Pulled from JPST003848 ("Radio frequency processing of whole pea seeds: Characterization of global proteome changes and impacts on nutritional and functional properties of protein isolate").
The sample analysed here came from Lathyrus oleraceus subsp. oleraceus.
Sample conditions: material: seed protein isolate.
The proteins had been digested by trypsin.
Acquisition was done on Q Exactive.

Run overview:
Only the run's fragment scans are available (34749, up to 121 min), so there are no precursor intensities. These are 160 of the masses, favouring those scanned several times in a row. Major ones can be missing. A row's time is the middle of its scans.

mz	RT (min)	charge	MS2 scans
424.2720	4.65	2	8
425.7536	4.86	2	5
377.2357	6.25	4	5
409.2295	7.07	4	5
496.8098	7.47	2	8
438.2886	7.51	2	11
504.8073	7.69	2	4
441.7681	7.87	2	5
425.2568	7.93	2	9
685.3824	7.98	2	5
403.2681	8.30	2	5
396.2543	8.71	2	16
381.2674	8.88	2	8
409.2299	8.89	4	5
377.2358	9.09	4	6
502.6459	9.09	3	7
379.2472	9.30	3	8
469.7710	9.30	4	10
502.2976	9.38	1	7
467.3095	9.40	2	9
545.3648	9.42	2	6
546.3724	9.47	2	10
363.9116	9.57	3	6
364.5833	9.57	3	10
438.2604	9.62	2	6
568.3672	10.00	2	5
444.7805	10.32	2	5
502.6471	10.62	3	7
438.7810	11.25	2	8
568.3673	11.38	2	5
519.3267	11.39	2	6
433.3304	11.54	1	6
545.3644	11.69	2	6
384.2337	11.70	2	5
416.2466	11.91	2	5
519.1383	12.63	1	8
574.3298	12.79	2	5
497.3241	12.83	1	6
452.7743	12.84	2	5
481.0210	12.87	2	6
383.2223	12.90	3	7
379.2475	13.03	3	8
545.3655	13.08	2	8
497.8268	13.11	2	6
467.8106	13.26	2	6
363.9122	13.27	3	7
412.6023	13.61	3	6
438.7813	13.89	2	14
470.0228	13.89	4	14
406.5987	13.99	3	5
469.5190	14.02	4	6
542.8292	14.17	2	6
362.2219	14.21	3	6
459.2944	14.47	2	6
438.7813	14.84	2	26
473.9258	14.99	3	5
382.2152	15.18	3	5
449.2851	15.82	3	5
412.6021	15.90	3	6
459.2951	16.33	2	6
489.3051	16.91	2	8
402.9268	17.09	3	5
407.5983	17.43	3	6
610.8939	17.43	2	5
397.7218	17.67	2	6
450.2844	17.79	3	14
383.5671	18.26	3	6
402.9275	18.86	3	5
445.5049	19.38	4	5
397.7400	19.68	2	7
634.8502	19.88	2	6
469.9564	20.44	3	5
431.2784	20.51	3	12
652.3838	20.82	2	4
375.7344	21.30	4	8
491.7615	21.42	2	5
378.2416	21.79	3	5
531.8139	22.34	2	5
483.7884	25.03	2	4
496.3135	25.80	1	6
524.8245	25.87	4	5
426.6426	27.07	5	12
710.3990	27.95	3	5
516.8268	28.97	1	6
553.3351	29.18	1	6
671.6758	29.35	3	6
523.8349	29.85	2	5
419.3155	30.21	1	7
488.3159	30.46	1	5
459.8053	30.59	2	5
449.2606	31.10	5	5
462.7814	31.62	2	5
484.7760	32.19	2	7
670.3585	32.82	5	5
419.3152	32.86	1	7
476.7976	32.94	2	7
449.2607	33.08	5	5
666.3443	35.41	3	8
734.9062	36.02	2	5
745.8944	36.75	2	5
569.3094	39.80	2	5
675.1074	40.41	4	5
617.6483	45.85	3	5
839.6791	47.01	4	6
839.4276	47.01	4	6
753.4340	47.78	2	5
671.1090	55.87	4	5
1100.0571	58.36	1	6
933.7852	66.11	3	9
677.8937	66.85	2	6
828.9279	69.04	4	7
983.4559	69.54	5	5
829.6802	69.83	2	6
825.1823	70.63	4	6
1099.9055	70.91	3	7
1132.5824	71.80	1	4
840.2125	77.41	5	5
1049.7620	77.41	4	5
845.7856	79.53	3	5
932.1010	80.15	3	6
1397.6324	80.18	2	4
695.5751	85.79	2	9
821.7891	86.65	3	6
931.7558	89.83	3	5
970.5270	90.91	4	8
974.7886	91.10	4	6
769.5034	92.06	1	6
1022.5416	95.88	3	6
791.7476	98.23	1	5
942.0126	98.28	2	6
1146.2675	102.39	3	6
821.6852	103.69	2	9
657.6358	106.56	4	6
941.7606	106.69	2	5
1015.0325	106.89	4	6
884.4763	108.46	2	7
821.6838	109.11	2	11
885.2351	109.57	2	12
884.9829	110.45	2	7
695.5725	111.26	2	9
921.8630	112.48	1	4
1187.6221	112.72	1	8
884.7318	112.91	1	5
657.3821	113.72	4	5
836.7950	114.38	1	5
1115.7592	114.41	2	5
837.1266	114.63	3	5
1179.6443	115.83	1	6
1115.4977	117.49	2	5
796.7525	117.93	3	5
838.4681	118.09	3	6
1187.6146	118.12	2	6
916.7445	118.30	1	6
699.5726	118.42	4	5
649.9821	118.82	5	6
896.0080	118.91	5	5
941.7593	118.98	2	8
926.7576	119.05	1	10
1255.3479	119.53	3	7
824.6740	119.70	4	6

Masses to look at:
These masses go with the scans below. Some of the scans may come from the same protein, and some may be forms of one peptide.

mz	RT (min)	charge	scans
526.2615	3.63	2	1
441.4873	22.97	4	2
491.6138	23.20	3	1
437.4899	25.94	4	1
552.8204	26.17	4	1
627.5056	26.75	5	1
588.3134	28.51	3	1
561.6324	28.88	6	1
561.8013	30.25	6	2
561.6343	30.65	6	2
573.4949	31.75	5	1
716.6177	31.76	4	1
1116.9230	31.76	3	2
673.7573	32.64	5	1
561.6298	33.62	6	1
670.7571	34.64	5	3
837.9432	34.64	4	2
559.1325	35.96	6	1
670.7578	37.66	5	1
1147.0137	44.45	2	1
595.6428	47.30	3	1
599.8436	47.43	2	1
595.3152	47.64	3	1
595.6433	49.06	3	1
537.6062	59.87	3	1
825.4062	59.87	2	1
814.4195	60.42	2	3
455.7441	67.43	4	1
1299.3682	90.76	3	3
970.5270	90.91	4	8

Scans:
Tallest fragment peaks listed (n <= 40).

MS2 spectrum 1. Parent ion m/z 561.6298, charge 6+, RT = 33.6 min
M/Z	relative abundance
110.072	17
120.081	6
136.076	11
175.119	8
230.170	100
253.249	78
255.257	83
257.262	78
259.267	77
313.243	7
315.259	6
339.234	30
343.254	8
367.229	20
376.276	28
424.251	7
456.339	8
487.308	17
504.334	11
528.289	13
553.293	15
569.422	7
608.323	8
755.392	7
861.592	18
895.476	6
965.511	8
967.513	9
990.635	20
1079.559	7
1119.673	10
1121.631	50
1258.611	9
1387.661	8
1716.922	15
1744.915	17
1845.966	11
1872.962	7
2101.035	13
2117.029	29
Labelled peaks: 376.276 [y1+ +K[+229.1629]]; 504.334 [y2+ +Q]; 861.592 [y3+ +K[+229.1629]]; 990.635 [y4+ +E]; 1119.673 [y5+ +E]; 367.229 [b1+ +[+229.1629]-H]; 424.251 [b2+ +G]; 553.293 [b3+ +E]; 895.476 [b5+ +WR]; 1258.611 [b8+ +P[+15.9949]SY]; 1387.661 [b9+ +E]; 1744.915 [b10+ +K[+229.1629]]; 1872.962 [b11+ +Q]; 2117.029 [b13+ +ED]; 487.308 [y2-NH3+]; 339.234 [a1+]; 1716.922 [a10+]; 110.072 [immonium H]; 136.076 [immonium Y]; 230.170 [tag ion]
Rank 1: [+229.1629]-HGEWRP[+15.9949]SYEK[+229.1629]QEDEEEK[+229.1629]QK[+229.1629], possible; or [+229.1629]-HGEW[+15.9949]RPSYEK[+229.1629]QEDEEEK[+229.1629]QK[+229.1629], unlikely
Positional isomers that this scan does not fully resolve.

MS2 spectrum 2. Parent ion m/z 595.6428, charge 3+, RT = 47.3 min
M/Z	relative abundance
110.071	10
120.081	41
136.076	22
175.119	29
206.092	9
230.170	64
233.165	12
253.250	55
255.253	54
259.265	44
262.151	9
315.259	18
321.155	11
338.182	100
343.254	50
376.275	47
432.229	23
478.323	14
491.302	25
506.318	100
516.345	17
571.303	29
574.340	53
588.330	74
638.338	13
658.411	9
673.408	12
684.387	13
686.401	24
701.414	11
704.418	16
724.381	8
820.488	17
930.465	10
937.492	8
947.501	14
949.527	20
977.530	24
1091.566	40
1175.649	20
Labelled peaks: 175.119 [y1+ +R]; 338.182 [y2+ +Y]; 588.330 [b3+ +[+229.1629]-RSD]; 701.414 [b4+ +L]; 977.530 [b6+ +FE]; 1091.566 [b7+ +N]; 321.155 [y2-NH3+]; 571.303 [b3-NH3+]; 684.387 [b4-NH3+]; 949.527 [a6+]; 120.081 [immonium F]; 136.076 [immonium Y]; 230.170 [tag ion]
Rank 1: [+229.1629]-RSDLFENLQN[+0.9840]YR, confident

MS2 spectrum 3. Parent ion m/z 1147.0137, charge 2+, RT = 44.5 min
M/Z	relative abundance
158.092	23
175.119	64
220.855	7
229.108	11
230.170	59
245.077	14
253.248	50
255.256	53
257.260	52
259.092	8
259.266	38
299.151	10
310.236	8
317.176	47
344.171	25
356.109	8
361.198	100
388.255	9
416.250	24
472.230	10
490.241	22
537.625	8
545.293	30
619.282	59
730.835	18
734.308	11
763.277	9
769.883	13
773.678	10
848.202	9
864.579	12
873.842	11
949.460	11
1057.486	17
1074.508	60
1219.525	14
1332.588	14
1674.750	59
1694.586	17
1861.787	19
Labelled peaks: 175.119 [y1+ +R]; 361.198 [y2+ +W]; 490.241 [y3+ +E]; 619.282 [y4+ +E]; 734.308 [y5+ +D]; 1219.525 [y9+]; 416.250 [b1+ +[+229.1629]-W]; 545.293 [b2+ +E]; 1074.508 [b6+]; 1332.588 [b8+ +EE]; 730.835 [b9++ +Q]; 1674.750 [b11+ +VD]; 158.092 [y1-NH3+]; 344.171 [y2-NH3+]; 472.230 [y3-H2O+]; 1057.486 [b6-NH3+]; 388.255 [a1+]; 245.077 [int ED]; 259.092 [int EE]; 230.170 [tag ion]
Rank 1: [+229.1629]-WEREEDEEQVDEEWR, confident

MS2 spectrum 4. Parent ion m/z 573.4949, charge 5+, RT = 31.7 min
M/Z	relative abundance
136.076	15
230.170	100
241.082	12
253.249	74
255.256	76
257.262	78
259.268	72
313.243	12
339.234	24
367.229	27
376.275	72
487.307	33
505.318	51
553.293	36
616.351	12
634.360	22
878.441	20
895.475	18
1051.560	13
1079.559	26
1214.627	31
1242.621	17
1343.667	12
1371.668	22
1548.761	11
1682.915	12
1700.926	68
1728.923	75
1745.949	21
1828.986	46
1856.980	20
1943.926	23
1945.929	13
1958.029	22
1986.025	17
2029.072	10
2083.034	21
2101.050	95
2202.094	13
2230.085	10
Labelled peaks: 376.275 [y1+ +K[+229.1629]]; 505.318 [y2+ +E]; 634.360 [y3+ +E]; 367.229 [b1+ +[+229.1629]-H]; 553.293 [b3+ +GE]; 895.475 [b5+ +WR]; 1079.559 [b7+ +PS]; 1242.621 [b8+ +Y]; 1371.668 [b9+ +E]; 1728.923 [b10+ +K[+229.1629]]; 1856.980 [b11+ +Q]; 1986.025 [b12+ +E]; 2101.050 [b13+ +D]; 2230.085 [b14+ +E]; 487.307 [y2-H2O+]; 616.351 [y3-H2O+]; 2083.034 [b13-H2O+]; 339.234 [a1+]; 1051.560 [a7+]; 1214.627 [a8+]; 1343.667 [a9+]; 1700.926 [a10+]; 1828.986 [a11+]; 1958.029 [a12+]; 2202.094 [a14+]; 136.076 [immonium Y]; 230.170 [tag ion]
Rank 1: [+229.1629]-HGEWRPSYEK[+229.1629]QEDEEEK[+229.1629], confident

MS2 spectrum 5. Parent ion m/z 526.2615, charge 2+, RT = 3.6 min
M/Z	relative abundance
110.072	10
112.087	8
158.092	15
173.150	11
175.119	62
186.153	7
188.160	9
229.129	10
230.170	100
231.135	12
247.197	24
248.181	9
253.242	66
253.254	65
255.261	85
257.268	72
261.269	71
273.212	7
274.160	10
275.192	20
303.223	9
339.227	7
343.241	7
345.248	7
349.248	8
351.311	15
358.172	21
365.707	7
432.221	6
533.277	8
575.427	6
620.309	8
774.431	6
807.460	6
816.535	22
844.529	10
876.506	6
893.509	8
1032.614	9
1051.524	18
Labelled peaks: 175.119 [y1+ +R]; 432.221 [y3+ +QE]; 533.277 [b3+ +[+229.1629]-SSE]; 620.309 [b4+ +S]; 158.092 [y1-NH3+]; 1051.524 [precursor+]; 112.087 [immonium R-NH3]; 230.170 [tag ion]
Rank 1: [+229.1629]-SSESQER, probable

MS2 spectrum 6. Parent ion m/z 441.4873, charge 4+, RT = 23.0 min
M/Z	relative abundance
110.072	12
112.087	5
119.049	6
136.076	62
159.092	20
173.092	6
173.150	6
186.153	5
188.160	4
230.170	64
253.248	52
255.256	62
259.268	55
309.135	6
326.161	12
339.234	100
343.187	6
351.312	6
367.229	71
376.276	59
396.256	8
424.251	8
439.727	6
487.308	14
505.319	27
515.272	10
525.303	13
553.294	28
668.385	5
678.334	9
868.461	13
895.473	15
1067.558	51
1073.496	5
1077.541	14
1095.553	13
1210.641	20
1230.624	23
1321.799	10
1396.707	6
Relative to scan 4, the neutral mass is about 1100.52 Da lighter. Shared peaks include scan 4's b1+, b3+, b5+, y1+ and y2+.
Labelled peaks: 376.276 [y1+ +K[+229.1629]]; 505.319 [y2+ +E]; 668.385 [y3+ +Y]; 868.461 [y5+ +P[+15.9949]S]; 1210.641 [y7+ +WR]; 1396.707 [y9+ +GE]; 367.229 [b1+ +[+229.1629]-H]; 424.251 [b2+ +G]; 553.294 [b3+ +E]; 895.473 [b5+ +WR]; 1095.553 [b7+ +P[+15.9949]S]; 487.308 [y2-H2O+]; 439.727 [b5-NH3++]; 1077.541 [b7-H2O+]; 339.234 [a1+]; 396.256 [a2+]; 525.303 [a3+]; 1067.558 [a7+]; 343.187 [int WR]; 110.072 [immonium H]; 112.087 [immonium R-NH3]; 136.076 [immonium Y]; 159.092 [immonium W]; 230.170 [tag ion]
Rank 1: [+229.1629]-HGEWRP[+15.9949]SYEK[+229.1629], likely

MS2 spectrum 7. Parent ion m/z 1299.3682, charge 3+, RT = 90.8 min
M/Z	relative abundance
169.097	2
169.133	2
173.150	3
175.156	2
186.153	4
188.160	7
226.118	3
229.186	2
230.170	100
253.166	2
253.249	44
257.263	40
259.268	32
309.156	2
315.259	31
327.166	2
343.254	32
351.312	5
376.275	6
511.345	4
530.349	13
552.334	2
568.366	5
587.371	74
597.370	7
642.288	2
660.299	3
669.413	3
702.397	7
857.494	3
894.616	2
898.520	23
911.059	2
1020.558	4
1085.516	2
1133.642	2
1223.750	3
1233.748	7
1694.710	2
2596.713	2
Labelled peaks: 376.275 [y1+ +K[+229.1629]]; 530.349 [y3+ +PG]; 587.371 [y4+ +G]; 343.254 [b1+ +[+229.1629]-L]; 511.345 [b3+ +PA]; 568.366 [b4+ +G]; 669.413 [b5+ +T]; 857.494 [b7+ +TS]; 1020.558 [b8+ +Y]; 1133.642 [b9+ +L]; 315.259 [a1+]; 226.118 [int PAG]; 327.166 [int PAGT]; 230.170 [tag ion]
Rank 1: [+229.1629]-LPAGTTSYLVNQDDEEDLRLVDLVIPVNGPGK[+229.1629], probable

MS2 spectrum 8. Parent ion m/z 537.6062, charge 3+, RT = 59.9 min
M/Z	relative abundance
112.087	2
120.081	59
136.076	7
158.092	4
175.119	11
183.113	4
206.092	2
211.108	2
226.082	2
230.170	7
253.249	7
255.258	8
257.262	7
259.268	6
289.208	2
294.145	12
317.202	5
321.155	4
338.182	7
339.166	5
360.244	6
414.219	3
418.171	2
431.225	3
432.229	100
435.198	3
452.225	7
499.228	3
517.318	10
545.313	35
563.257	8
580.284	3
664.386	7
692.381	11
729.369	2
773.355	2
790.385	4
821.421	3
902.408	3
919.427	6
Labelled peaks: 175.119 [y1+ +R]; 338.182 [y2+ +Y]; 452.225 [y3+ +N]; 580.284 [y4+ +Q]; 790.385 [y6+ +N[-17.0265]L]; 919.427 [y7+ +E]; 317.202 [b1+ +[+229.1629]-S]; 432.229 [b2+ +D]; 545.313 [b3+ +L]; 692.381 [b4+ +F]; 821.421 [b5+ +E]; 158.092 [y1-NH3+]; 321.155 [y2-NH3+]; 435.198 [y3-NH3+]; 563.257 [y4-NH3+]; 773.355 [y6-NH3+]; 902.408 [y7-NH3+]; 414.219 [b2-H2O+]; 289.208 [a1+]; 517.318 [a3+]; 664.386 [a4+]; 183.113 [int N[-17.0265]L-CO]; 211.108 [int N[-17.0265]L]; 339.166 [int N[-17.0265]LQ]; 112.087 [immonium R-NH3]; 120.081 [immonium F]; 136.076 [immonium Y]; 230.170 [tag ion]
Rank 1: [+229.1629]-SDLFEN[-17.0265]LQNYR, likely

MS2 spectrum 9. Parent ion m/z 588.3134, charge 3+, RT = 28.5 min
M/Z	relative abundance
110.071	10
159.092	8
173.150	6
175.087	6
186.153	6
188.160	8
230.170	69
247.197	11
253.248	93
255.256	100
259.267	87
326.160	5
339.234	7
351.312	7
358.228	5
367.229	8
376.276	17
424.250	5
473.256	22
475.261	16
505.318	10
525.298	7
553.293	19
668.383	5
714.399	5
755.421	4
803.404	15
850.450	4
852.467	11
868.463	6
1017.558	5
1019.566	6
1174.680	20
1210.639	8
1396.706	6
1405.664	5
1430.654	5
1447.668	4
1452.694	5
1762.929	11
Against scan 4, the neutral mass is about 1100.52 Da lighter. The peaks in common include that scan's b1+, b3+, y1+ and y2+.
Labelled peaks: 376.276 [y1+ +K[+229.1629]]; 505.318 [y2+ +E]; 668.383 [y3+ +Y]; 755.421 [y4+ +S]; 868.463 [y5+ +P[+15.9949]]; 1210.639 [y7+ +WR]; 1396.706 [y9+ +GE]; 367.229 [b1+ +[+229.1629]-H]; 424.250 [b2+ +G]; 553.293 [b3+ +E]; 850.450 [y5-H2O+]; 339.234 [a1+]; 525.298 [a3+]; 1762.929 [precursor+]; 110.071 [immonium H]; 159.092 [immonium W]; 230.170 [tag ion]
Rank 1: [+229.1629]-HGEWRP[+15.9949]SYEK[+229.1629], possible; or [+229.1629]-HGEW[+15.9949]RPSYEK[+229.1629], unlikely
Positional isomers that this scan does not fully resolve.

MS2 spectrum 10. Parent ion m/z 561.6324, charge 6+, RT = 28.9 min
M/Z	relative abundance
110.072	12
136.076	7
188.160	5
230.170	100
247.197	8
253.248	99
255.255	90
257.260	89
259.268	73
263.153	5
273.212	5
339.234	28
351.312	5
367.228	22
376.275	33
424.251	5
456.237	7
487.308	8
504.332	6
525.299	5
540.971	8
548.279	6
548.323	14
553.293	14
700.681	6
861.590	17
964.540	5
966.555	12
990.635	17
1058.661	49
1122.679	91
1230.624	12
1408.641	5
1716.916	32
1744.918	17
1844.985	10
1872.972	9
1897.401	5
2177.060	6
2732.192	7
Compared with scan 4, the neutral mass is about 501.31 Da heavier. The peaks in common include scan 4's b1+, b3+ and y1+. Shifted by that mass: that scan's b9+ to 1872.972 (b11+ here).
Labelled peaks: 376.275 [y1+ +K[+229.1629]]; 504.332 [y2+ +Q]; 861.590 [y3+ +K[+229.1629]]; 990.635 [y4+ +E]; 367.228 [b1+ +[+229.1629]-H]; 424.251 [b2+ +G]; 553.293 [b3+ +E]; 456.237 [b5++ +W[+15.9949]R]; 548.279 [b7++ +PS]; 1744.918 [b10+ +YEK[+229.1629]]; 1872.972 [b11+ +Q]; 487.308 [y2-NH3+]; 339.234 [a1+]; 525.299 [a3+]; 1716.916 [a10+]; 1844.985 [a11+]; 110.072 [immonium H]; 136.076 [immonium Y]; 230.170 [tag ion]
Rank 1: [+229.1629]-HGEW[+15.9949]RPSYEK[+229.1629]QEDEEEK[+229.1629]QK[+229.1629], likely

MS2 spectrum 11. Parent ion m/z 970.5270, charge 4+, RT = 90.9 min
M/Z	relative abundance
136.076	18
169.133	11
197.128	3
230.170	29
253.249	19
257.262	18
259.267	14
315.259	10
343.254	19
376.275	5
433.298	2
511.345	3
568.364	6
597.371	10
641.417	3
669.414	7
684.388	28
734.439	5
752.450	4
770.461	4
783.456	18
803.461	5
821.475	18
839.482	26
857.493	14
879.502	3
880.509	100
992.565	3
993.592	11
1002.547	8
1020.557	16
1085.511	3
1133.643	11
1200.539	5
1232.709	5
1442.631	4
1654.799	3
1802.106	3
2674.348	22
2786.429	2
Relative to scan 7, this peptide measures about 17.00 Da lighter. The peaks in common include that scan's b1+, b3+, b4+, b5+, b7+, b8+, b9+ and y1+.
Labelled peaks: 376.275 [y1+ +K[+229.1629]]; 433.298 [y2+ +G]; 684.388 [y5+ +N[-17.0265]GP]; 783.456 [y6+ +V]; 880.509 [y7+ +P]; 993.592 [y8+ +I]; 1802.106 [y15+]; 343.254 [b1+ +[+229.1629]-L]; 511.345 [b3+ +PA]; 568.364 [b4+ +G]; 669.414 [b5+ +T]; 770.461 [b6+ +T]; 857.493 [b7+ +S]; 1020.557 [b8+ +Y]; 1133.643 [b9+ +L]; 1232.709 [b10+ +V]; 2674.348 [b22+]; 752.450 [b6-H2O+]; 839.482 [b7-H2O+]; 1002.547 [b8-H2O+]; 315.259 [a1+]; 641.417 [a5+]; 992.565 [a8+]; 169.133 [int PV-CO]; 197.128 [int PV]; 136.076 [immonium Y]; 230.170 [tag ion]
Rank 1: [+229.1629]-LPAGTTSYLVNQDDEEDLRLVDLVIPVN[-17.0265]GPGK[+229.1629], likely

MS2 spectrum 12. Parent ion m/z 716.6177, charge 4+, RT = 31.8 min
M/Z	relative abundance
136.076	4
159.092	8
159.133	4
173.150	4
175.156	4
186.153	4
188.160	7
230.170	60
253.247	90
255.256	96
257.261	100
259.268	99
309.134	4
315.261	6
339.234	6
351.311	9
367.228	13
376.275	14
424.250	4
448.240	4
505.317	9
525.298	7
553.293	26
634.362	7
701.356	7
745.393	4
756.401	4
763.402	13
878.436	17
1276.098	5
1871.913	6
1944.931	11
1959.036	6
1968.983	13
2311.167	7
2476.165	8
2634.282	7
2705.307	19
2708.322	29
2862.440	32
Same neutral mass as scan 4, in a different charge state and at about the same time. Recurring here: scan 4's b1+, b3+, y1+, y2+ and y3+.
Labelled peaks: 376.275 [y1+ +K[+229.1629]]; 505.317 [y2+ +E]; 634.362 [y3+ +E]; 763.402 [y4+ +E]; 878.436 [y5+ +D]; 1871.913 [y11+]; 1968.983 [y12+ +P]; 2311.167 [y14+ +WR]; 367.228 [b1+ +[+229.1629]-H]; 424.250 [b2+ +G]; 553.293 [b3+ +E]; 448.240 [b5++ +WR]; 745.393 [y4-H2O+]; 339.234 [a1+]; 525.298 [a3+]; 136.076 [immonium Y]; 159.092 [immonium W]; 230.170 [tag ion]
Rank 1: [+229.1629]-HGEWRPSYEK[+229.1629]QEDEEEK[+229.1629], confident

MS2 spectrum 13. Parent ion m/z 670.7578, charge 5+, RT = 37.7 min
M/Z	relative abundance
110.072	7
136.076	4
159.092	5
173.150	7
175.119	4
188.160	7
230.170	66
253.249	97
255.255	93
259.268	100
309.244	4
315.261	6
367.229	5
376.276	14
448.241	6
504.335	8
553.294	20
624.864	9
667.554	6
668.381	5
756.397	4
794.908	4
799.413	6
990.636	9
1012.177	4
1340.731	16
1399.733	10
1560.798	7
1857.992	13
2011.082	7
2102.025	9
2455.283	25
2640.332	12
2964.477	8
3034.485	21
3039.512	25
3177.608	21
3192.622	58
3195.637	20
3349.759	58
Labelled peaks: 376.276 [y1+ +K[+229.1629]]; 504.335 [y2+ +Q]; 990.636 [y4+ +EK[+229.1629]]; 624.864 [y6++ +EE]; 2455.283 [y14+]; 367.229 [b1+ +[+229.1629]-H]; 553.294 [b3+ +GE]; 448.241 [b5++ +WR]; 2102.025 [b13+]; 3349.759 [precursor+]; 110.072 [immonium H]; 136.076 [immonium Y]; 159.092 [immonium W]; 230.170 [tag ion]
Rank 1: [+229.1629]-HGEWRPSYEK[+229.1629]EEDEEEK[+229.1629]QK[+229.1629], probable

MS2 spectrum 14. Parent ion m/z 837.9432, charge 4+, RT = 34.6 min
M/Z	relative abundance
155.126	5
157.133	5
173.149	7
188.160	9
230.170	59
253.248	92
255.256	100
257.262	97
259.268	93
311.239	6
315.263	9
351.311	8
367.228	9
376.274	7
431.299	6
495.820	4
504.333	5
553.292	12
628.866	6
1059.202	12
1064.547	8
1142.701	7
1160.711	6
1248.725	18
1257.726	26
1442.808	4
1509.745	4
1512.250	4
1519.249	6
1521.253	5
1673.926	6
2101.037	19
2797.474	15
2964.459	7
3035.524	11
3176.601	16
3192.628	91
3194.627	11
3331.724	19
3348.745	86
Relative to scan 12, this peptide measures about 485.30 Da heavier. Shared peaks include that scan's b1+, b3+ and y1+. Shifted by that mass: scan 12's y4+ to 1248.725 (y6+ here).
Labelled peaks: 376.274 [y1+ +K[+229.1629]]; 504.333 [y2+ +Q]; 431.299 [y3++ +K[+229.1629]]; 495.820 [y4++ +E]; 1248.725 [y6+ +EE]; 367.228 [b1+ +[+229.1629]-H]; 553.292 [b3+ +GE]; 2101.037 [b13+]; 3348.745 [precursor+]; 230.170 [tag ion]
Rank 1: [+229.1629]-HGEWRPSYEK[+229.1629]QEDEEEK[+229.1629]QK[+229.1629], probable

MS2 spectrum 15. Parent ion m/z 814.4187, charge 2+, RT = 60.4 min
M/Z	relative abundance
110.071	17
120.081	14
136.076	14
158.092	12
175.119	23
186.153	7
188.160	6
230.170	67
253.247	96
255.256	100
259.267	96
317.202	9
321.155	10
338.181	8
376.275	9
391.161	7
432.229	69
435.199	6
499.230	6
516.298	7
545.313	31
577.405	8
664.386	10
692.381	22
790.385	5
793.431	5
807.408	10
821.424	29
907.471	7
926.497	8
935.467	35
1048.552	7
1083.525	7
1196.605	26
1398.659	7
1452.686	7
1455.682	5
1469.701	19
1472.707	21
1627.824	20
Labelled peaks: 175.119 [y1+ +R]; 338.181 [y2+ +Y]; 807.408 [y6+]; 1083.525 [y8+ +FE]; 1196.605 [y9+ +L]; 317.202 [b1+ +[+229.1629]-S]; 432.229 [b2+ +D]; 545.313 [b3+ +L]; 692.381 [b4+ +F]; 821.424 [b5+ +E]; 935.467 [b6+ +N]; 1048.552 [b7+ +L]; 158.092 [y1-NH3+]; 321.155 [y2-NH3+]; 435.199 [y3-NH3+]; 790.385 [y6-NH3+]; 664.386 [a4+]; 793.431 [a5+]; 907.471 [a6+]; 1627.824 [precursor+]; 391.161 [int FEN]; 120.081 [immonium F]; 136.076 [immonium Y]; 230.170 [tag ion]
Rank 1: [+229.1629]-SDLFENLQNYR, confident

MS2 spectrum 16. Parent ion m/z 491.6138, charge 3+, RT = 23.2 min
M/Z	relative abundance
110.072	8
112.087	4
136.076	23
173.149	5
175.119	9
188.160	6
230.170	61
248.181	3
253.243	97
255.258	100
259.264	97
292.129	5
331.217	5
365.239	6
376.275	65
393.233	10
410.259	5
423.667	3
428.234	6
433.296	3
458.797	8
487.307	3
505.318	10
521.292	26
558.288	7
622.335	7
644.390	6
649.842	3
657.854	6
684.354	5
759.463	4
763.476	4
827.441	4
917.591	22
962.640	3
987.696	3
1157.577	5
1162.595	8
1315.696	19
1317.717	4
Labelled peaks: 376.275 [y1+ +K[+229.1629]]; 505.318 [y2+ +E]; 331.217 [y3++ +R]; 393.233 [b1+ +[+229.1629]-Y]; 521.292 [b2+ +Q]; 684.354 [b3+ +Y]; 487.307 [y2-H2O+]; 644.390 [y3-NH3+]; 365.239 [a1+]; 112.087 [immonium R-NH3]; 136.076 [immonium Y]; 230.170 [tag ion]
Rank 1: [+229.1629]-YQYQREK[+229.1629], probable

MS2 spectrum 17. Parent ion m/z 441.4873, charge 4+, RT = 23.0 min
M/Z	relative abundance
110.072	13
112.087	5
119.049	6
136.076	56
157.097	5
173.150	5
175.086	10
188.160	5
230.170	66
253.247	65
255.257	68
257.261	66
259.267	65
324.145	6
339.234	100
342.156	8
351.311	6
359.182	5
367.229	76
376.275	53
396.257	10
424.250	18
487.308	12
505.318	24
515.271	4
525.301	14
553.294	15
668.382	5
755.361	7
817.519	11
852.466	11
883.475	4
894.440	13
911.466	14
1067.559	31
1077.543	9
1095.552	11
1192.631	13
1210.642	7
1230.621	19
Against scan 4, this peptide measures about 1100.52 Da lighter. Shared peaks include that scan's b1+, b3+, y1+ and y2+.
Labelled peaks: 376.275 [y1+ +K[+229.1629]]; 505.318 [y2+ +E]; 668.382 [y3+ +Y]; 852.466 [y5+ +PS]; 1210.642 [y7+ +W[+15.9949]R]; 367.229 [b1+ +[+229.1629]-H]; 424.250 [b2+ +G]; 553.294 [b3+ +E]; 755.361 [b4+ +W[+15.9949]]; 911.466 [b5+ +R]; 1095.552 [b7+ +PS]; 487.308 [y2-H2O+]; 1192.631 [y7-H2O+]; 894.440 [b5-NH3+]; 1077.543 [b7-H2O+]; 339.234 [a1+]; 396.257 [a2+]; 525.301 [a3+]; 883.475 [a5+]; 1067.559 [a7+]; 359.182 [int W[+15.9949]R]; 110.072 [immonium H]; 112.087 [immonium R-NH3]; 136.076 [immonium Y]; 230.170 [tag ion]
Rank 1: [+229.1629]-HGEW[+15.9949]RPSYEK[+229.1629], probable

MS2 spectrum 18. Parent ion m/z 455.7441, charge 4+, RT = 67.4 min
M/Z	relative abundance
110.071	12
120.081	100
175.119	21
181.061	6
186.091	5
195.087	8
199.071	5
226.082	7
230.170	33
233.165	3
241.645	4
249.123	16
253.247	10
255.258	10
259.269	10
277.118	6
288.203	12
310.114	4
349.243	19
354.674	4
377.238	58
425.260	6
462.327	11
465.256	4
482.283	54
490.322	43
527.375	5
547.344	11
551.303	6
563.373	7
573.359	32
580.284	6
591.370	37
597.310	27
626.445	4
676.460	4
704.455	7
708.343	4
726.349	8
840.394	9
Labelled peaks: 175.119 [y1+ +R]; 288.203 [y2+ +I]; 425.260 [y3+ +H]; 482.283 [y4+ +G]; 241.645 [y4++]; 597.310 [y5+ +N[+0.9840]]; 726.349 [y6+ +E]; 840.394 [y7+ +N]; 377.238 [b1+ +[+229.1629]-F]; 490.322 [b2+ +L]; 591.370 [b3+ +T]; 704.455 [b4+ +L]; 465.256 [y4-NH3+]; 580.284 [y5-NH3+]; 708.343 [y6-H2O+]; 354.674 [y6-H2O++]; 573.359 [b3-H2O+]; 349.243 [a1+]; 462.327 [a2+]; 563.373 [a3+]; 676.460 [a4+]; 195.087 [int GH]; 249.123 [int FE-CO]; 277.118 [int FE]; 310.114 [int N[+0.9840]GH]; 110.071 [immonium H]; 120.081 [immonium F]; 230.170 [tag ion]
Rank 1: [+229.1629]-FLTLFENEN[+0.9840]GHIR, confident

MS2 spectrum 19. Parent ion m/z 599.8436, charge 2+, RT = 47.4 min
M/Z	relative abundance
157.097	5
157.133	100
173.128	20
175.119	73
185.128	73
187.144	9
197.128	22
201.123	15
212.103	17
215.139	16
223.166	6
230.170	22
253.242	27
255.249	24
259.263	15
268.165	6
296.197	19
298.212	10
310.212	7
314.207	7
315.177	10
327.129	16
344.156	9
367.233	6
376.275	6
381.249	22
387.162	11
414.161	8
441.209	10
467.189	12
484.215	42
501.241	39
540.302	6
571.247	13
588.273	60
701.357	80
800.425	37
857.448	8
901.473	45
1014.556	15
Labelled peaks: 175.119 [y1+ +R]; 501.241 [y4+ +PND]; 588.273 [y5+ +S]; 701.357 [y6+ +L]; 800.425 [y7+ +V]; 901.473 [y8+ +T]; 1014.556 [y9+ +L]; 185.128 [b2+ +AI]; 298.212 [b3+ +L]; 387.162 [y3-NH3+]; 484.215 [y4-NH3+]; 571.247 [y5-NH3+]; 381.249 [b4-H2O+]; 157.133 [a2+]; 173.128 [int TV-CO]; 187.144 [int LT-CO]; 197.128 [int LT-H2O]; 201.123 [int TV]; 212.103 [int PN]; 215.139 [int LT]; 296.197 [int LTV-H2O]; 314.207 [int LTV]; 327.129 [int PND]; 414.161 [int SPND]
Rank 1: AILTVLSPNDR, confident

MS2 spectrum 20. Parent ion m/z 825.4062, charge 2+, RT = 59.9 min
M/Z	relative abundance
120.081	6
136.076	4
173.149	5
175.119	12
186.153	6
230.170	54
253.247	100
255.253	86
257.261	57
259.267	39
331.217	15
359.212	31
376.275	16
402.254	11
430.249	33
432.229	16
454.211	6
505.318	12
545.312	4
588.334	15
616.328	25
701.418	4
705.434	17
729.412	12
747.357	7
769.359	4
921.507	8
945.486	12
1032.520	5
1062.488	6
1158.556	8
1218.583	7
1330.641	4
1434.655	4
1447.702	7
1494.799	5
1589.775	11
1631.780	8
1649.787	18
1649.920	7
Labelled peaks: nothing assigned
Rank 1: unidentified

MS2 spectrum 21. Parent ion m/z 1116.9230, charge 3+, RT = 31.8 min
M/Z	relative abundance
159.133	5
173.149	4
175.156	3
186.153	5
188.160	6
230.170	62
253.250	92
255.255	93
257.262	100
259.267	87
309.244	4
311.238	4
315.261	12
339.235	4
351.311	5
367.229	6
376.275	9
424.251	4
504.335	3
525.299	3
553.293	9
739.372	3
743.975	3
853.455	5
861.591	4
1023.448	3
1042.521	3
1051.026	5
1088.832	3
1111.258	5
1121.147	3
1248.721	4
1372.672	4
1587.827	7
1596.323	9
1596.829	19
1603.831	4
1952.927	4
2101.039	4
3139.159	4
Same neutral mass as scan 14, at another charge, but 3 min earlier. Shared peaks include that scan's b1+, b3+, b13+, y1+, y2+ and y6+.
Labelled peaks: 376.275 [y1+ +K[+229.1629]]; 504.335 [y2+ +Q]; 861.591 [y3+ +K[+229.1629]]; 1248.721 [y6+ +EEE]; 367.229 [b1+ +[+229.1629]-H]; 424.251 [b2+ +G]; 553.293 [b3+ +E]; 739.372 [b4+ +W]; 2101.039 [b13+]; 1051.026 [b13++]; 1603.831 [y9-NH3+]; 1042.521 [b13-NH3++]; 339.235 [a1+]; 525.299 [a3+]; 1111.258 [precursor-NH3+++]; 230.170 [tag ion]
Rank 1: [+229.1629]-HGEWRPSYEK[+229.1629]QEDEEEK[+229.1629]QK[+229.1629], probable

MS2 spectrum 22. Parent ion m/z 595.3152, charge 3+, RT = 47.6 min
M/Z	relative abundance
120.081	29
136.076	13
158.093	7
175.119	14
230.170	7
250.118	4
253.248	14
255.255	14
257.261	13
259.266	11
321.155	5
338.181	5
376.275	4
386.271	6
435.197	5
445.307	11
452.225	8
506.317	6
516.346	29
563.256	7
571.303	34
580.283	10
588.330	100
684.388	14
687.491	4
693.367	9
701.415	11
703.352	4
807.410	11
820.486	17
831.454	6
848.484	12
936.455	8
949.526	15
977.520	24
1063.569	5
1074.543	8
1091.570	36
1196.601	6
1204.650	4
Compared with scan 2, this peptide measures about 0.98 Da lighter. The peaks in common include that scan's b3+, b4+, b6+, b7+, y1+ and y2+.
Labelled peaks: 175.119 [y1+ +R]; 338.181 [y2+ +Y]; 452.225 [y3+ +N]; 580.283 [y4+ +Q]; 693.367 [y5+ +L]; 807.410 [y6+ +N]; 936.455 [y7+ +E]; 1196.601 [y9+ +LF]; 386.271 [b1+ +[+229.1629]-R]; 588.330 [b3+ +SD]; 701.415 [b4+ +L]; 848.484 [b5+ +F]; 977.520 [b6+ +E]; 1091.570 [b7+ +N]; 1204.650 [b8+ +L]; 158.093 [y1-NH3+]; 321.155 [y2-NH3+]; 435.197 [y3-NH3+]; 563.256 [y4-NH3+]; 571.303 [b3-NH3+]; 684.388 [b4-NH3+]; 831.454 [b5-NH3+]; 1074.543 [b7-NH3+]; 445.307 [a2+]; 820.486 [a5+]; 949.526 [a6+]; 1063.569 [a7+]; 120.081 [immonium F]; 136.076 [immonium Y]; 230.170 [tag ion]
Rank 1: [+229.1629]-RSDLFENLQNYR, confident

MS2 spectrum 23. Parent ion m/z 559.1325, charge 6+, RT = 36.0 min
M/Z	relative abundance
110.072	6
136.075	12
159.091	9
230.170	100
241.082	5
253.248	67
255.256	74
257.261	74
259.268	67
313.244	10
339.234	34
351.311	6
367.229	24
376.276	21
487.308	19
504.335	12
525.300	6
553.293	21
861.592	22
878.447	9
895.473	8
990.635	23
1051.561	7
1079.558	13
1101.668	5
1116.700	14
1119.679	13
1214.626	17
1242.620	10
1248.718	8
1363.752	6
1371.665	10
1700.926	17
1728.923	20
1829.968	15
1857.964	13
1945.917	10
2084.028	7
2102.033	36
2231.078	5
Same neutral mass as scan 13, at another charge, but 2 min earlier. Shared peaks include scan 13's b1+, b3+, b13+, y1+, y2+ and y4+.
Labelled peaks: 376.276 [y1+ +K[+229.1629]]; 504.335 [y2+ +Q]; 861.592 [y3+ +K[+229.1629]]; 990.635 [y4+ +E]; 1119.679 [y5+ +E]; 1248.718 [y6+ +E]; 1363.752 [y7+ +D]; 367.229 [b1+ +[+229.1629]-H]; 553.293 [b3+ +GE]; 895.473 [b5+ +WR]; 1079.558 [b7+ +PS]; 1242.620 [b8+ +Y]; 1371.665 [b9+ +E]; 1728.923 [b10+ +K[+229.1629]]; 1857.964 [b11+ +E]; 2102.033 [b13+ +ED]; 2231.078 [b14+ +E]; 487.308 [y2-NH3+]; 1101.668 [y5-H2O+]; 878.447 [b5-NH3+]; 2084.028 [b13-H2O+]; 339.234 [a1+]; 525.300 [a3+]; 1051.561 [a7+]; 1214.626 [a8+]; 1700.926 [a10+]; 1829.968 [a11+]; 110.072 [immonium H]; 136.075 [immonium Y]; 159.091 [immonium W]; 230.170 [tag ion]
Rank 1: [+229.1629]-HGEWRPSYEK[+229.1629]EEDEEEK[+229.1629]QK[+229.1629], confident

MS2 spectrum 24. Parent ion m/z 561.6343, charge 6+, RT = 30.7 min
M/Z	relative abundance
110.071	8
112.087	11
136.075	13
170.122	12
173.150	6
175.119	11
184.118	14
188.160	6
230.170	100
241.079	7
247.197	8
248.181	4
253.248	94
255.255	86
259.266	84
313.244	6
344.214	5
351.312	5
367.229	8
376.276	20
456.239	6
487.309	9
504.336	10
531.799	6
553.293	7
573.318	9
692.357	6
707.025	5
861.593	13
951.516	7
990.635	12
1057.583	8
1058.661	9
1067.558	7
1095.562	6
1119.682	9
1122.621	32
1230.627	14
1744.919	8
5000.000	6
Compared with scan 21, the neutral mass is about 16.01 Da heavier. The peaks in common include scan 21's b1+, b3+, y1+, y2+ and y3+.
Labelled peaks: 376.276 [y1+ +K[+229.1629]]; 504.336 [y2+ +Q]; 861.593 [y3+ +K[+229.1629]]; 990.635 [y4+ +E]; 1119.682 [y5+ +E]; 367.229 [b1+ +[+229.1629]-H]; 184.118 [b1++]; 553.293 [b3+ +GE]; 456.239 [b5++ +W[+15.9949]R]; 1095.562 [b7+ +PS]; 1744.919 [b10+ +YEK[+229.1629]]; 487.309 [y2-NH3+]; 1067.558 [a7+]; 110.071 [immonium H]; 112.087 [immonium R-NH3]; 136.075 [immonium Y]; 230.170 [tag ion]
Rank 1: [+229.1629]-HGEW[+15.9949]RPSYEK[+229.1629]QEDEEEK[+229.1629]QK[+229.1629], likely

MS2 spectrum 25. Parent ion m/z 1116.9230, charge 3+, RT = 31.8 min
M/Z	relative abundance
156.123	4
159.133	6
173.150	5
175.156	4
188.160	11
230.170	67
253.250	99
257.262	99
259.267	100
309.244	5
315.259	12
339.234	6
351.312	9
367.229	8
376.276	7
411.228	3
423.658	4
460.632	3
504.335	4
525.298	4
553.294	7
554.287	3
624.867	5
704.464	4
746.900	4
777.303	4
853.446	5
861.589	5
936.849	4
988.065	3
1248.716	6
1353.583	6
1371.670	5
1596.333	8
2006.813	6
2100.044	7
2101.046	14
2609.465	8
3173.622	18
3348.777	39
Same precursor as scan 21 and at about the same time. Recurring here: that scan's b1+, b3+, b13+, y1+, y2+, y3+ and y6+.
Labelled peaks: 376.276 [y1+ +K[+229.1629]]; 504.335 [y2+ +Q]; 861.589 [y3+ +K[+229.1629]]; 1248.716 [y6+ +EEE]; 624.867 [y6++]; 746.900 [y8++ +ED]; 367.229 [b1+ +[+229.1629]-H]; 553.294 [b3+ +GE]; 1371.670 [b9+]; 2101.046 [b13+]; 339.234 [a1+]; 525.298 [a3+]; 3348.777 [precursor+]; 230.170 [tag ion]
Rank 1: [+229.1629]-HGEWRPSYEK[+229.1629]QEDEEEK[+229.1629]QK[+229.1629], probable

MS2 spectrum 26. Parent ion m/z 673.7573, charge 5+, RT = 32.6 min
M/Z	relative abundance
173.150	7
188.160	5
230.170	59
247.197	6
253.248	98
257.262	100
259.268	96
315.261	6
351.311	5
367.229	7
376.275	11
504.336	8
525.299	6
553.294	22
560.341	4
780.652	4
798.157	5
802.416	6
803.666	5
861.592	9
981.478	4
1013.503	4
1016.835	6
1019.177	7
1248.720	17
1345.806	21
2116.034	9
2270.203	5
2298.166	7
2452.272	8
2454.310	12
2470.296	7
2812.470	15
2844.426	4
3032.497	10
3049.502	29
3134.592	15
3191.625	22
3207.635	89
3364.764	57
Labelled peaks: 376.275 [y1+ +K[+229.1629]]; 504.336 [y2+ +Q]; 861.592 [y3+ +K[+229.1629]]; 560.341 [y5++ +EE]; 1248.720 [y6+ +E]; 2270.203 [y12+]; 2470.296 [y14+ +P[+15.9949]S]; 2812.470 [y16+ +WR]; 367.229 [b1+ +[+229.1629]-H]; 553.294 [b3+ +GE]; 802.416 [y9-NH3++]; 2452.272 [y14-H2O+]; 2844.426 [b17-NH3+]; 525.299 [a3+]; 3364.764 [precursor+]; 230.170 [tag ion]
Rank 1: [+229.1629]-HGEWRP[+15.9949]SYEK[+229.1629]QEDEEEK[+229.1629]QK[+229.1629], possible; or [+229.1629]-HGEW[+15.9949]RPSYEK[+229.1629]QEDEEEK[+229.1629]QK[+229.1629], unlikely
Positional isomers that this scan does not fully resolve.

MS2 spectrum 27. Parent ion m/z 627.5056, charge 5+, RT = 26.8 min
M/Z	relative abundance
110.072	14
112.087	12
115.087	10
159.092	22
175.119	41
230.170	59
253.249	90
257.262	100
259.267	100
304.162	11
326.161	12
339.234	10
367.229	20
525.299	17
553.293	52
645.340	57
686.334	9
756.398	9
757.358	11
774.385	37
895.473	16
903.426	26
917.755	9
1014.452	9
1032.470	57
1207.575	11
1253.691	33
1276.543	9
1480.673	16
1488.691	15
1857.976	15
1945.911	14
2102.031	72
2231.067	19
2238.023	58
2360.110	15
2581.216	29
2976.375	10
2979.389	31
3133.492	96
Relative to scan 17, this peptide measures about 1370.57 Da heavier. Shared peaks include that scan's b1+ and b3+. Moved by the same mass: scan 17's y7+ to 2581.216 (y18+ here).
Labelled peaks: 175.119 [y1+ +R]; 304.162 [y2+ +E]; 645.340 [y5+ +GQR]; 774.385 [y6+ +E]; 903.426 [y7+ +E]; 1032.470 [y8+ +E]; 1276.543 [y10+ +ED]; 2581.216 [y18+]; 367.229 [b1+ +[+229.1629]-H]; 553.293 [b3+ +GE]; 895.473 [b5+ +WR]; 686.334 [b9++]; 1857.976 [b11+ +K[+229.1629]E]; 2102.031 [b13+ +ED]; 2231.067 [b14+ +E]; 2360.110 [b15+ +E]; 757.358 [y6-NH3+]; 1014.452 [y8-H2O+]; 339.234 [a1+]; 525.299 [a3+]; 3133.492 [precursor+]; 110.072 [immonium H]; 112.087 [immonium R-NH3]; 159.092 [immonium W]; 230.170 [tag ion]
Rank 1: [+229.1629]-HGEWRPSYEK[+229.1629]EEDEEEGQRER, confident

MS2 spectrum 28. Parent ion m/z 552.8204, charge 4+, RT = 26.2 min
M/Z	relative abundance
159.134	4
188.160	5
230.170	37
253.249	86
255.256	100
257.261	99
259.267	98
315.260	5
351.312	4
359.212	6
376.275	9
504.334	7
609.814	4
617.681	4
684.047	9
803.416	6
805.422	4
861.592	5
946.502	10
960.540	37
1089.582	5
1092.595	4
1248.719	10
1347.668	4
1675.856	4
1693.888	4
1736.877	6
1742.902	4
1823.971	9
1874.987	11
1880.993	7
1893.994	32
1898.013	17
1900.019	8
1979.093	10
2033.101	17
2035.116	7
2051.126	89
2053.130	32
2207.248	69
Labelled peaks: 376.275 [y1+ +K[+229.1629]]; 504.334 [y2+ +Q]; 861.592 [y3+ +K[+229.1629]]; 1248.719 [y6+ +EEE]; 359.212 [b1+ +[+229.1629]-E]; 960.540 [b4+ +K[+229.1629]ED]; 1089.582 [b5+ +E]; 609.814 [b6++ +E]; 1347.668 [b7+ +E]; 230.170 [tag ion]
Rank 1: [+229.1629]-EK[+229.1629]EDEEEK[+229.1629]QK[+229.1629], probable

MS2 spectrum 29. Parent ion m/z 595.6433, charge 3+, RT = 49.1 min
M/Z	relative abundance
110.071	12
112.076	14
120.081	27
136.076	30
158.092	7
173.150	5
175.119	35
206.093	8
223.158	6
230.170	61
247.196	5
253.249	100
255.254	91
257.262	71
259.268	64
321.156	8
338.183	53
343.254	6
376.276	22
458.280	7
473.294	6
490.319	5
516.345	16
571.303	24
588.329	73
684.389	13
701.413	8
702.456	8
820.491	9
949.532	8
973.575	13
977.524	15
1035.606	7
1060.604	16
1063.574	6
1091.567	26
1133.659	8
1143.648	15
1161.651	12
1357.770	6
Same precursor as scan 2, but 2 min later. Shared peaks include that scan's b3+, b4+, b6+, b7+, y1+ and y2+.
Labelled peaks: 175.119 [y1+ +R]; 338.183 [y2+ +Y]; 588.329 [b3+ +[+229.1629]-RSD]; 701.413 [b4+ +L]; 977.524 [b6+ +FE]; 1091.567 [b7+ +N]; 158.092 [y1-NH3+]; 321.156 [y2-NH3+]; 571.303 [b3-NH3+]; 684.389 [b4-NH3+]; 949.532 [a6+]; 1063.574 [a7+]; 120.081 [immonium F]; 136.076 [immonium Y]; 230.170 [tag ion]
Rank 1: [+229.1629]-RSDLFENLQN[+0.9840]YR, probable

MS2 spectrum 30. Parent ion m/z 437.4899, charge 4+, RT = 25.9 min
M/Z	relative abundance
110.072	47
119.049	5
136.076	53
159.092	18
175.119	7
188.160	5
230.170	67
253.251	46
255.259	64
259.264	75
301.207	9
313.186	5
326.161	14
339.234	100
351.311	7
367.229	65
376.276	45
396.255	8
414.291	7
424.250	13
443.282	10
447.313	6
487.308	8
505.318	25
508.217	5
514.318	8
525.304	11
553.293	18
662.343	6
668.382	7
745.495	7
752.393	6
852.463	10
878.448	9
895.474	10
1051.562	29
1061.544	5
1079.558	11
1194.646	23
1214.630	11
Relative to scan 17, this peptide measures about 15.99 Da lighter. The peaks in common include that scan's b1+, b2+, b3+, y1+, y2+, y3+ and y5+. Shifted by that mass: scan 17's b5+ to 895.474, b7+ to 1079.558, y7+ to 1194.646.
Labelled peaks: 376.276 [y1+ +K[+229.1629]]; 505.318 [y2+ +E]; 668.382 [y3+ +Y]; 852.463 [y5+ +PS]; 1194.646 [y7+ +WR]; 662.343 [y8++ +E]; 367.229 [b1+ +[+229.1629]-H]; 424.250 [b2+ +G]; 553.293 [b3+ +E]; 895.474 [b5+ +WR]; 1079.558 [b7+ +PS]; 487.308 [y2-H2O+]; 878.448 [b5-NH3+]; 1061.544 [b7-H2O+]; 339.234 [a1+]; 396.255 [a2+]; 1051.562 [a7+]; 110.072 [immonium H]; 136.076 [immonium Y]; 159.092 [immonium W]; 230.170 [tag ion]
Rank 1: [+229.1629]-HGEWRPSYEK[+229.1629], confident

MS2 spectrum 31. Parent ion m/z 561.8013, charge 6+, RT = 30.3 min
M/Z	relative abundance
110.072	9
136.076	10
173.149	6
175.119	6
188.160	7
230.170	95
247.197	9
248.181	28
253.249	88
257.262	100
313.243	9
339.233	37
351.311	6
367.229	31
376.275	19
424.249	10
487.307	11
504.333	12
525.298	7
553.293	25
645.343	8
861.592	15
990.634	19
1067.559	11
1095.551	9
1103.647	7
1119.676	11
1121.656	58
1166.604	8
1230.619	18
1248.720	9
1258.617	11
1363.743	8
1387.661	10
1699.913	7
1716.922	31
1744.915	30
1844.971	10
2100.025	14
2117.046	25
Labelled peaks: 376.275 [y1+ +K[+229.1629]]; 504.333 [y2+ +Q]; 861.592 [y3+ +K[+229.1629]]; 990.634 [y4+ +E]; 1119.676 [y5+ +E]; 1248.720 [y6+ +E]; 1363.743 [y7+ +D]; 367.229 [b1+ +[+229.1629]-H]; 424.249 [b2+ +G]; 553.293 [b3+ +E]; 1095.551 [b7+]; 1258.617 [b8+ +Y]; 1387.661 [b9+ +E]; 1744.915 [b10+ +K[+229.1629]]; 487.307 [y2-NH3+]; 2100.025 [b13-H2O+]; 339.233 [a1+]; 525.298 [a3+]; 1067.559 [a7+]; 1230.619 [a8+]; 1716.922 [a10+]; 110.072 [immonium H]; 136.076 [immonium Y]; 230.170 [tag ion]
Rank 1: [+229.1629]-HGEW[+15.9949]RPSYEK[+229.1629]EEDEEEK[+229.1629]QK[+229.1629], unlikely; or [+229.1629]-HGEWRP[+15.9949]SYEK[+229.1629]EEDEEEK[+229.1629]QK[+229.1629], unlikely
Positional isomers that this scan does not fully resolve.

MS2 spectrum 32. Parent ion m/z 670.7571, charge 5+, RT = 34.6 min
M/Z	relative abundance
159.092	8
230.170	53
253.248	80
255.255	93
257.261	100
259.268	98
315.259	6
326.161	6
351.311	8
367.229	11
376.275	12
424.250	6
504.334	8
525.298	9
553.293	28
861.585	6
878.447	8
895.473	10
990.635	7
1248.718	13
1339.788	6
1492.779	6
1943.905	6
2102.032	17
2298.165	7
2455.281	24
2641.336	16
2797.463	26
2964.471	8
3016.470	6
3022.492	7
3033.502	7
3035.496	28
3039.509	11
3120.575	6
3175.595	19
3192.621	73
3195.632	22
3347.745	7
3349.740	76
Same neutral mass as scan 23, at another charge. Recurring here: scan 23's b3+, b5+, b13+, y1+, y2+, y3+, y4+ and y6+.
Labelled peaks: 376.275 [y1+ +K[+229.1629]]; 504.334 [y2+ +Q]; 861.585 [y3+ +K[+229.1629]]; 990.635 [y4+ +E]; 1248.718 [y6+ +EE]; 1492.779 [y8+ +ED]; 2455.281 [y14+]; 2797.463 [y16+ +WR]; 367.229 [b1+ +[+229.1629]-H]; 424.250 [b2+ +G]; 553.293 [b3+ +E]; 895.473 [b5+ +WR]; 2102.032 [b13+]; 878.447 [b5-NH3+]; 525.298 [a3+]; 3349.740 [precursor+]; 159.092 [immonium W]; 230.170 [tag ion]
Rank 1: [+229.1629]-HGEWRPSYEK[+229.1629]EEDEEEK[+229.1629]QK[+229.1629], confident

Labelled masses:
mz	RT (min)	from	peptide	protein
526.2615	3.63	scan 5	[+229.1629]-SSESQER	cvc
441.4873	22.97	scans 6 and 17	[+229.1629]-HGEW[+15.9949]RPSYEK[+229.1629]	cvc (or a close relative)
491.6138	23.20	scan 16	[+229.1629]-YQYQREK[+229.1629]	cvc
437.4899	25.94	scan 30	[+229.1629]-HGEWRPSYEK[+229.1629]	cvc (or a close relative)
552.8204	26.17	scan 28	[+229.1629]-EK[+229.1629]EDEEEK[+229.1629]QK[+229.1629]	cvc
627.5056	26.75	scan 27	[+229.1629]-HGEWRPSYEK[+229.1629]EEDEEEGQRER	cvc
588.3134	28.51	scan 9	[+229.1629]-HGEWRP[+15.9949]SYEK[+229.1629] (uncertain)	cvc (or a close relative), if the peptide is right
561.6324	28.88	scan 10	[+229.1629]-HGEW[+15.9949]RPSYEK[+229.1629]QEDEEEK[+229.1629]QK[+229.1629] (uncertain)	cvc, if the peptide is right
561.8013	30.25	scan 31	[+229.1629]-HGEW[+15.9949]RPSYEK[+229.1629]EEDEEEK[+229.1629]QK[+229.1629] (only a guess)	cvc (or a close relative), if the peptide is right
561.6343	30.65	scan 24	[+229.1629]-HGEW[+15.9949]RPSYEK[+229.1629]QEDEEEK[+229.1629]QK[+229.1629] (uncertain)	cvc, if the peptide is right
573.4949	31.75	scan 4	[+229.1629]-HGEWRPSYEK[+229.1629]QEDEEEK[+229.1629]	cvc
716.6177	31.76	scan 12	[+229.1629]-HGEWRPSYEK[+229.1629]QEDEEEK[+229.1629]	cvc
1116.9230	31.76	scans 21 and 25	[+229.1629]-HGEWRPSYEK[+229.1629]QEDEEEK[+229.1629]QK[+229.1629]	cvc
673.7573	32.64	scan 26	[+229.1629]-HGEWRP[+15.9949]SYEK[+229.1629]QEDEEEK[+229.1629]QK[+229.1629] (only a guess)	cvc, if the peptide is right
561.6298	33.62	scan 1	[+229.1629]-HGEWRP[+15.9949]SYEK[+229.1629]QEDEEEK[+229.1629]QK[+229.1629] (uncertain)	cvc, if the peptide is right
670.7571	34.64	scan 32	[+229.1629]-HGEWRPSYEK[+229.1629]EEDEEEK[+229.1629]QK[+229.1629]	cvc (or a close relative)
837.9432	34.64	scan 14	[+229.1629]-HGEWRPSYEK[+229.1629]QEDEEEK[+229.1629]QK[+229.1629]	cvc
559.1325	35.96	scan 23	[+229.1629]-HGEWRPSYEK[+229.1629]EEDEEEK[+229.1629]QK[+229.1629]	cvc (or a close relative)
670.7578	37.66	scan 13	[+229.1629]-HGEWRPSYEK[+229.1629]EEDEEEK[+229.1629]QK[+229.1629]	cvc (or a close relative)
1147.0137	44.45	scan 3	[+229.1629]-WEREEDEEQVDEEWR	cvc
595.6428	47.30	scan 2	[+229.1629]-RSDLFENLQN[+0.9840]YR	cvc (or a close relative)
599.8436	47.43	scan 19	AILTVLSPNDR	cvc (or a close relative)
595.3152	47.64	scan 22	[+229.1629]-RSDLFENLQNYR	cvc (or a close relative)
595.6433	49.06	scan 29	[+229.1629]-RSDLFENLQN[+0.9840]YR	cvc (or a close relative)
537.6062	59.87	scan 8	[+229.1629]-SDLFEN[-17.0265]LQNYR (uncertain)	cvc (or a close relative), if the peptide is right
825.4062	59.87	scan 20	not assigned	-
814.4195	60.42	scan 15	[+229.1629]-SDLFENLQNYR	cvc (or a close relative)
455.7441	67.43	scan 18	[+229.1629]-FLTLFENEN[+0.9840]GHIR	cvc (or a close relative)
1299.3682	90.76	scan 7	[+229.1629]-LPAGTTSYLVNQDDEEDLRLVDLVIPVNGPGK[+229.1629]	cvc
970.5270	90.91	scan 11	[+229.1629]-LPAGTTSYLVNQDDEEDLRLVDLVIPVN[-17.0265]GPGK[+229.1629] (uncertain)	cvc, if the peptide is right

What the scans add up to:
- Scans 2, 3, 4, 5, 7, 12, 13, 14, 15, 16, 17, 18, 19, 21, 22, 23, 25, 27, 28, 29, 30 and 32: 14 peptides of Convicilin (cvc, Q9M3X6). These scans cover residues 57-77, 89-107, 113-129, 142-156, 193-199, 210-222, 230-241, 271-281 and 294-325 of its 613 residues. 6 of the peptides could also come from a close relative. Scans 1, 6, 8, 9, 10, 11, 24, 26 and 31 may belong here too.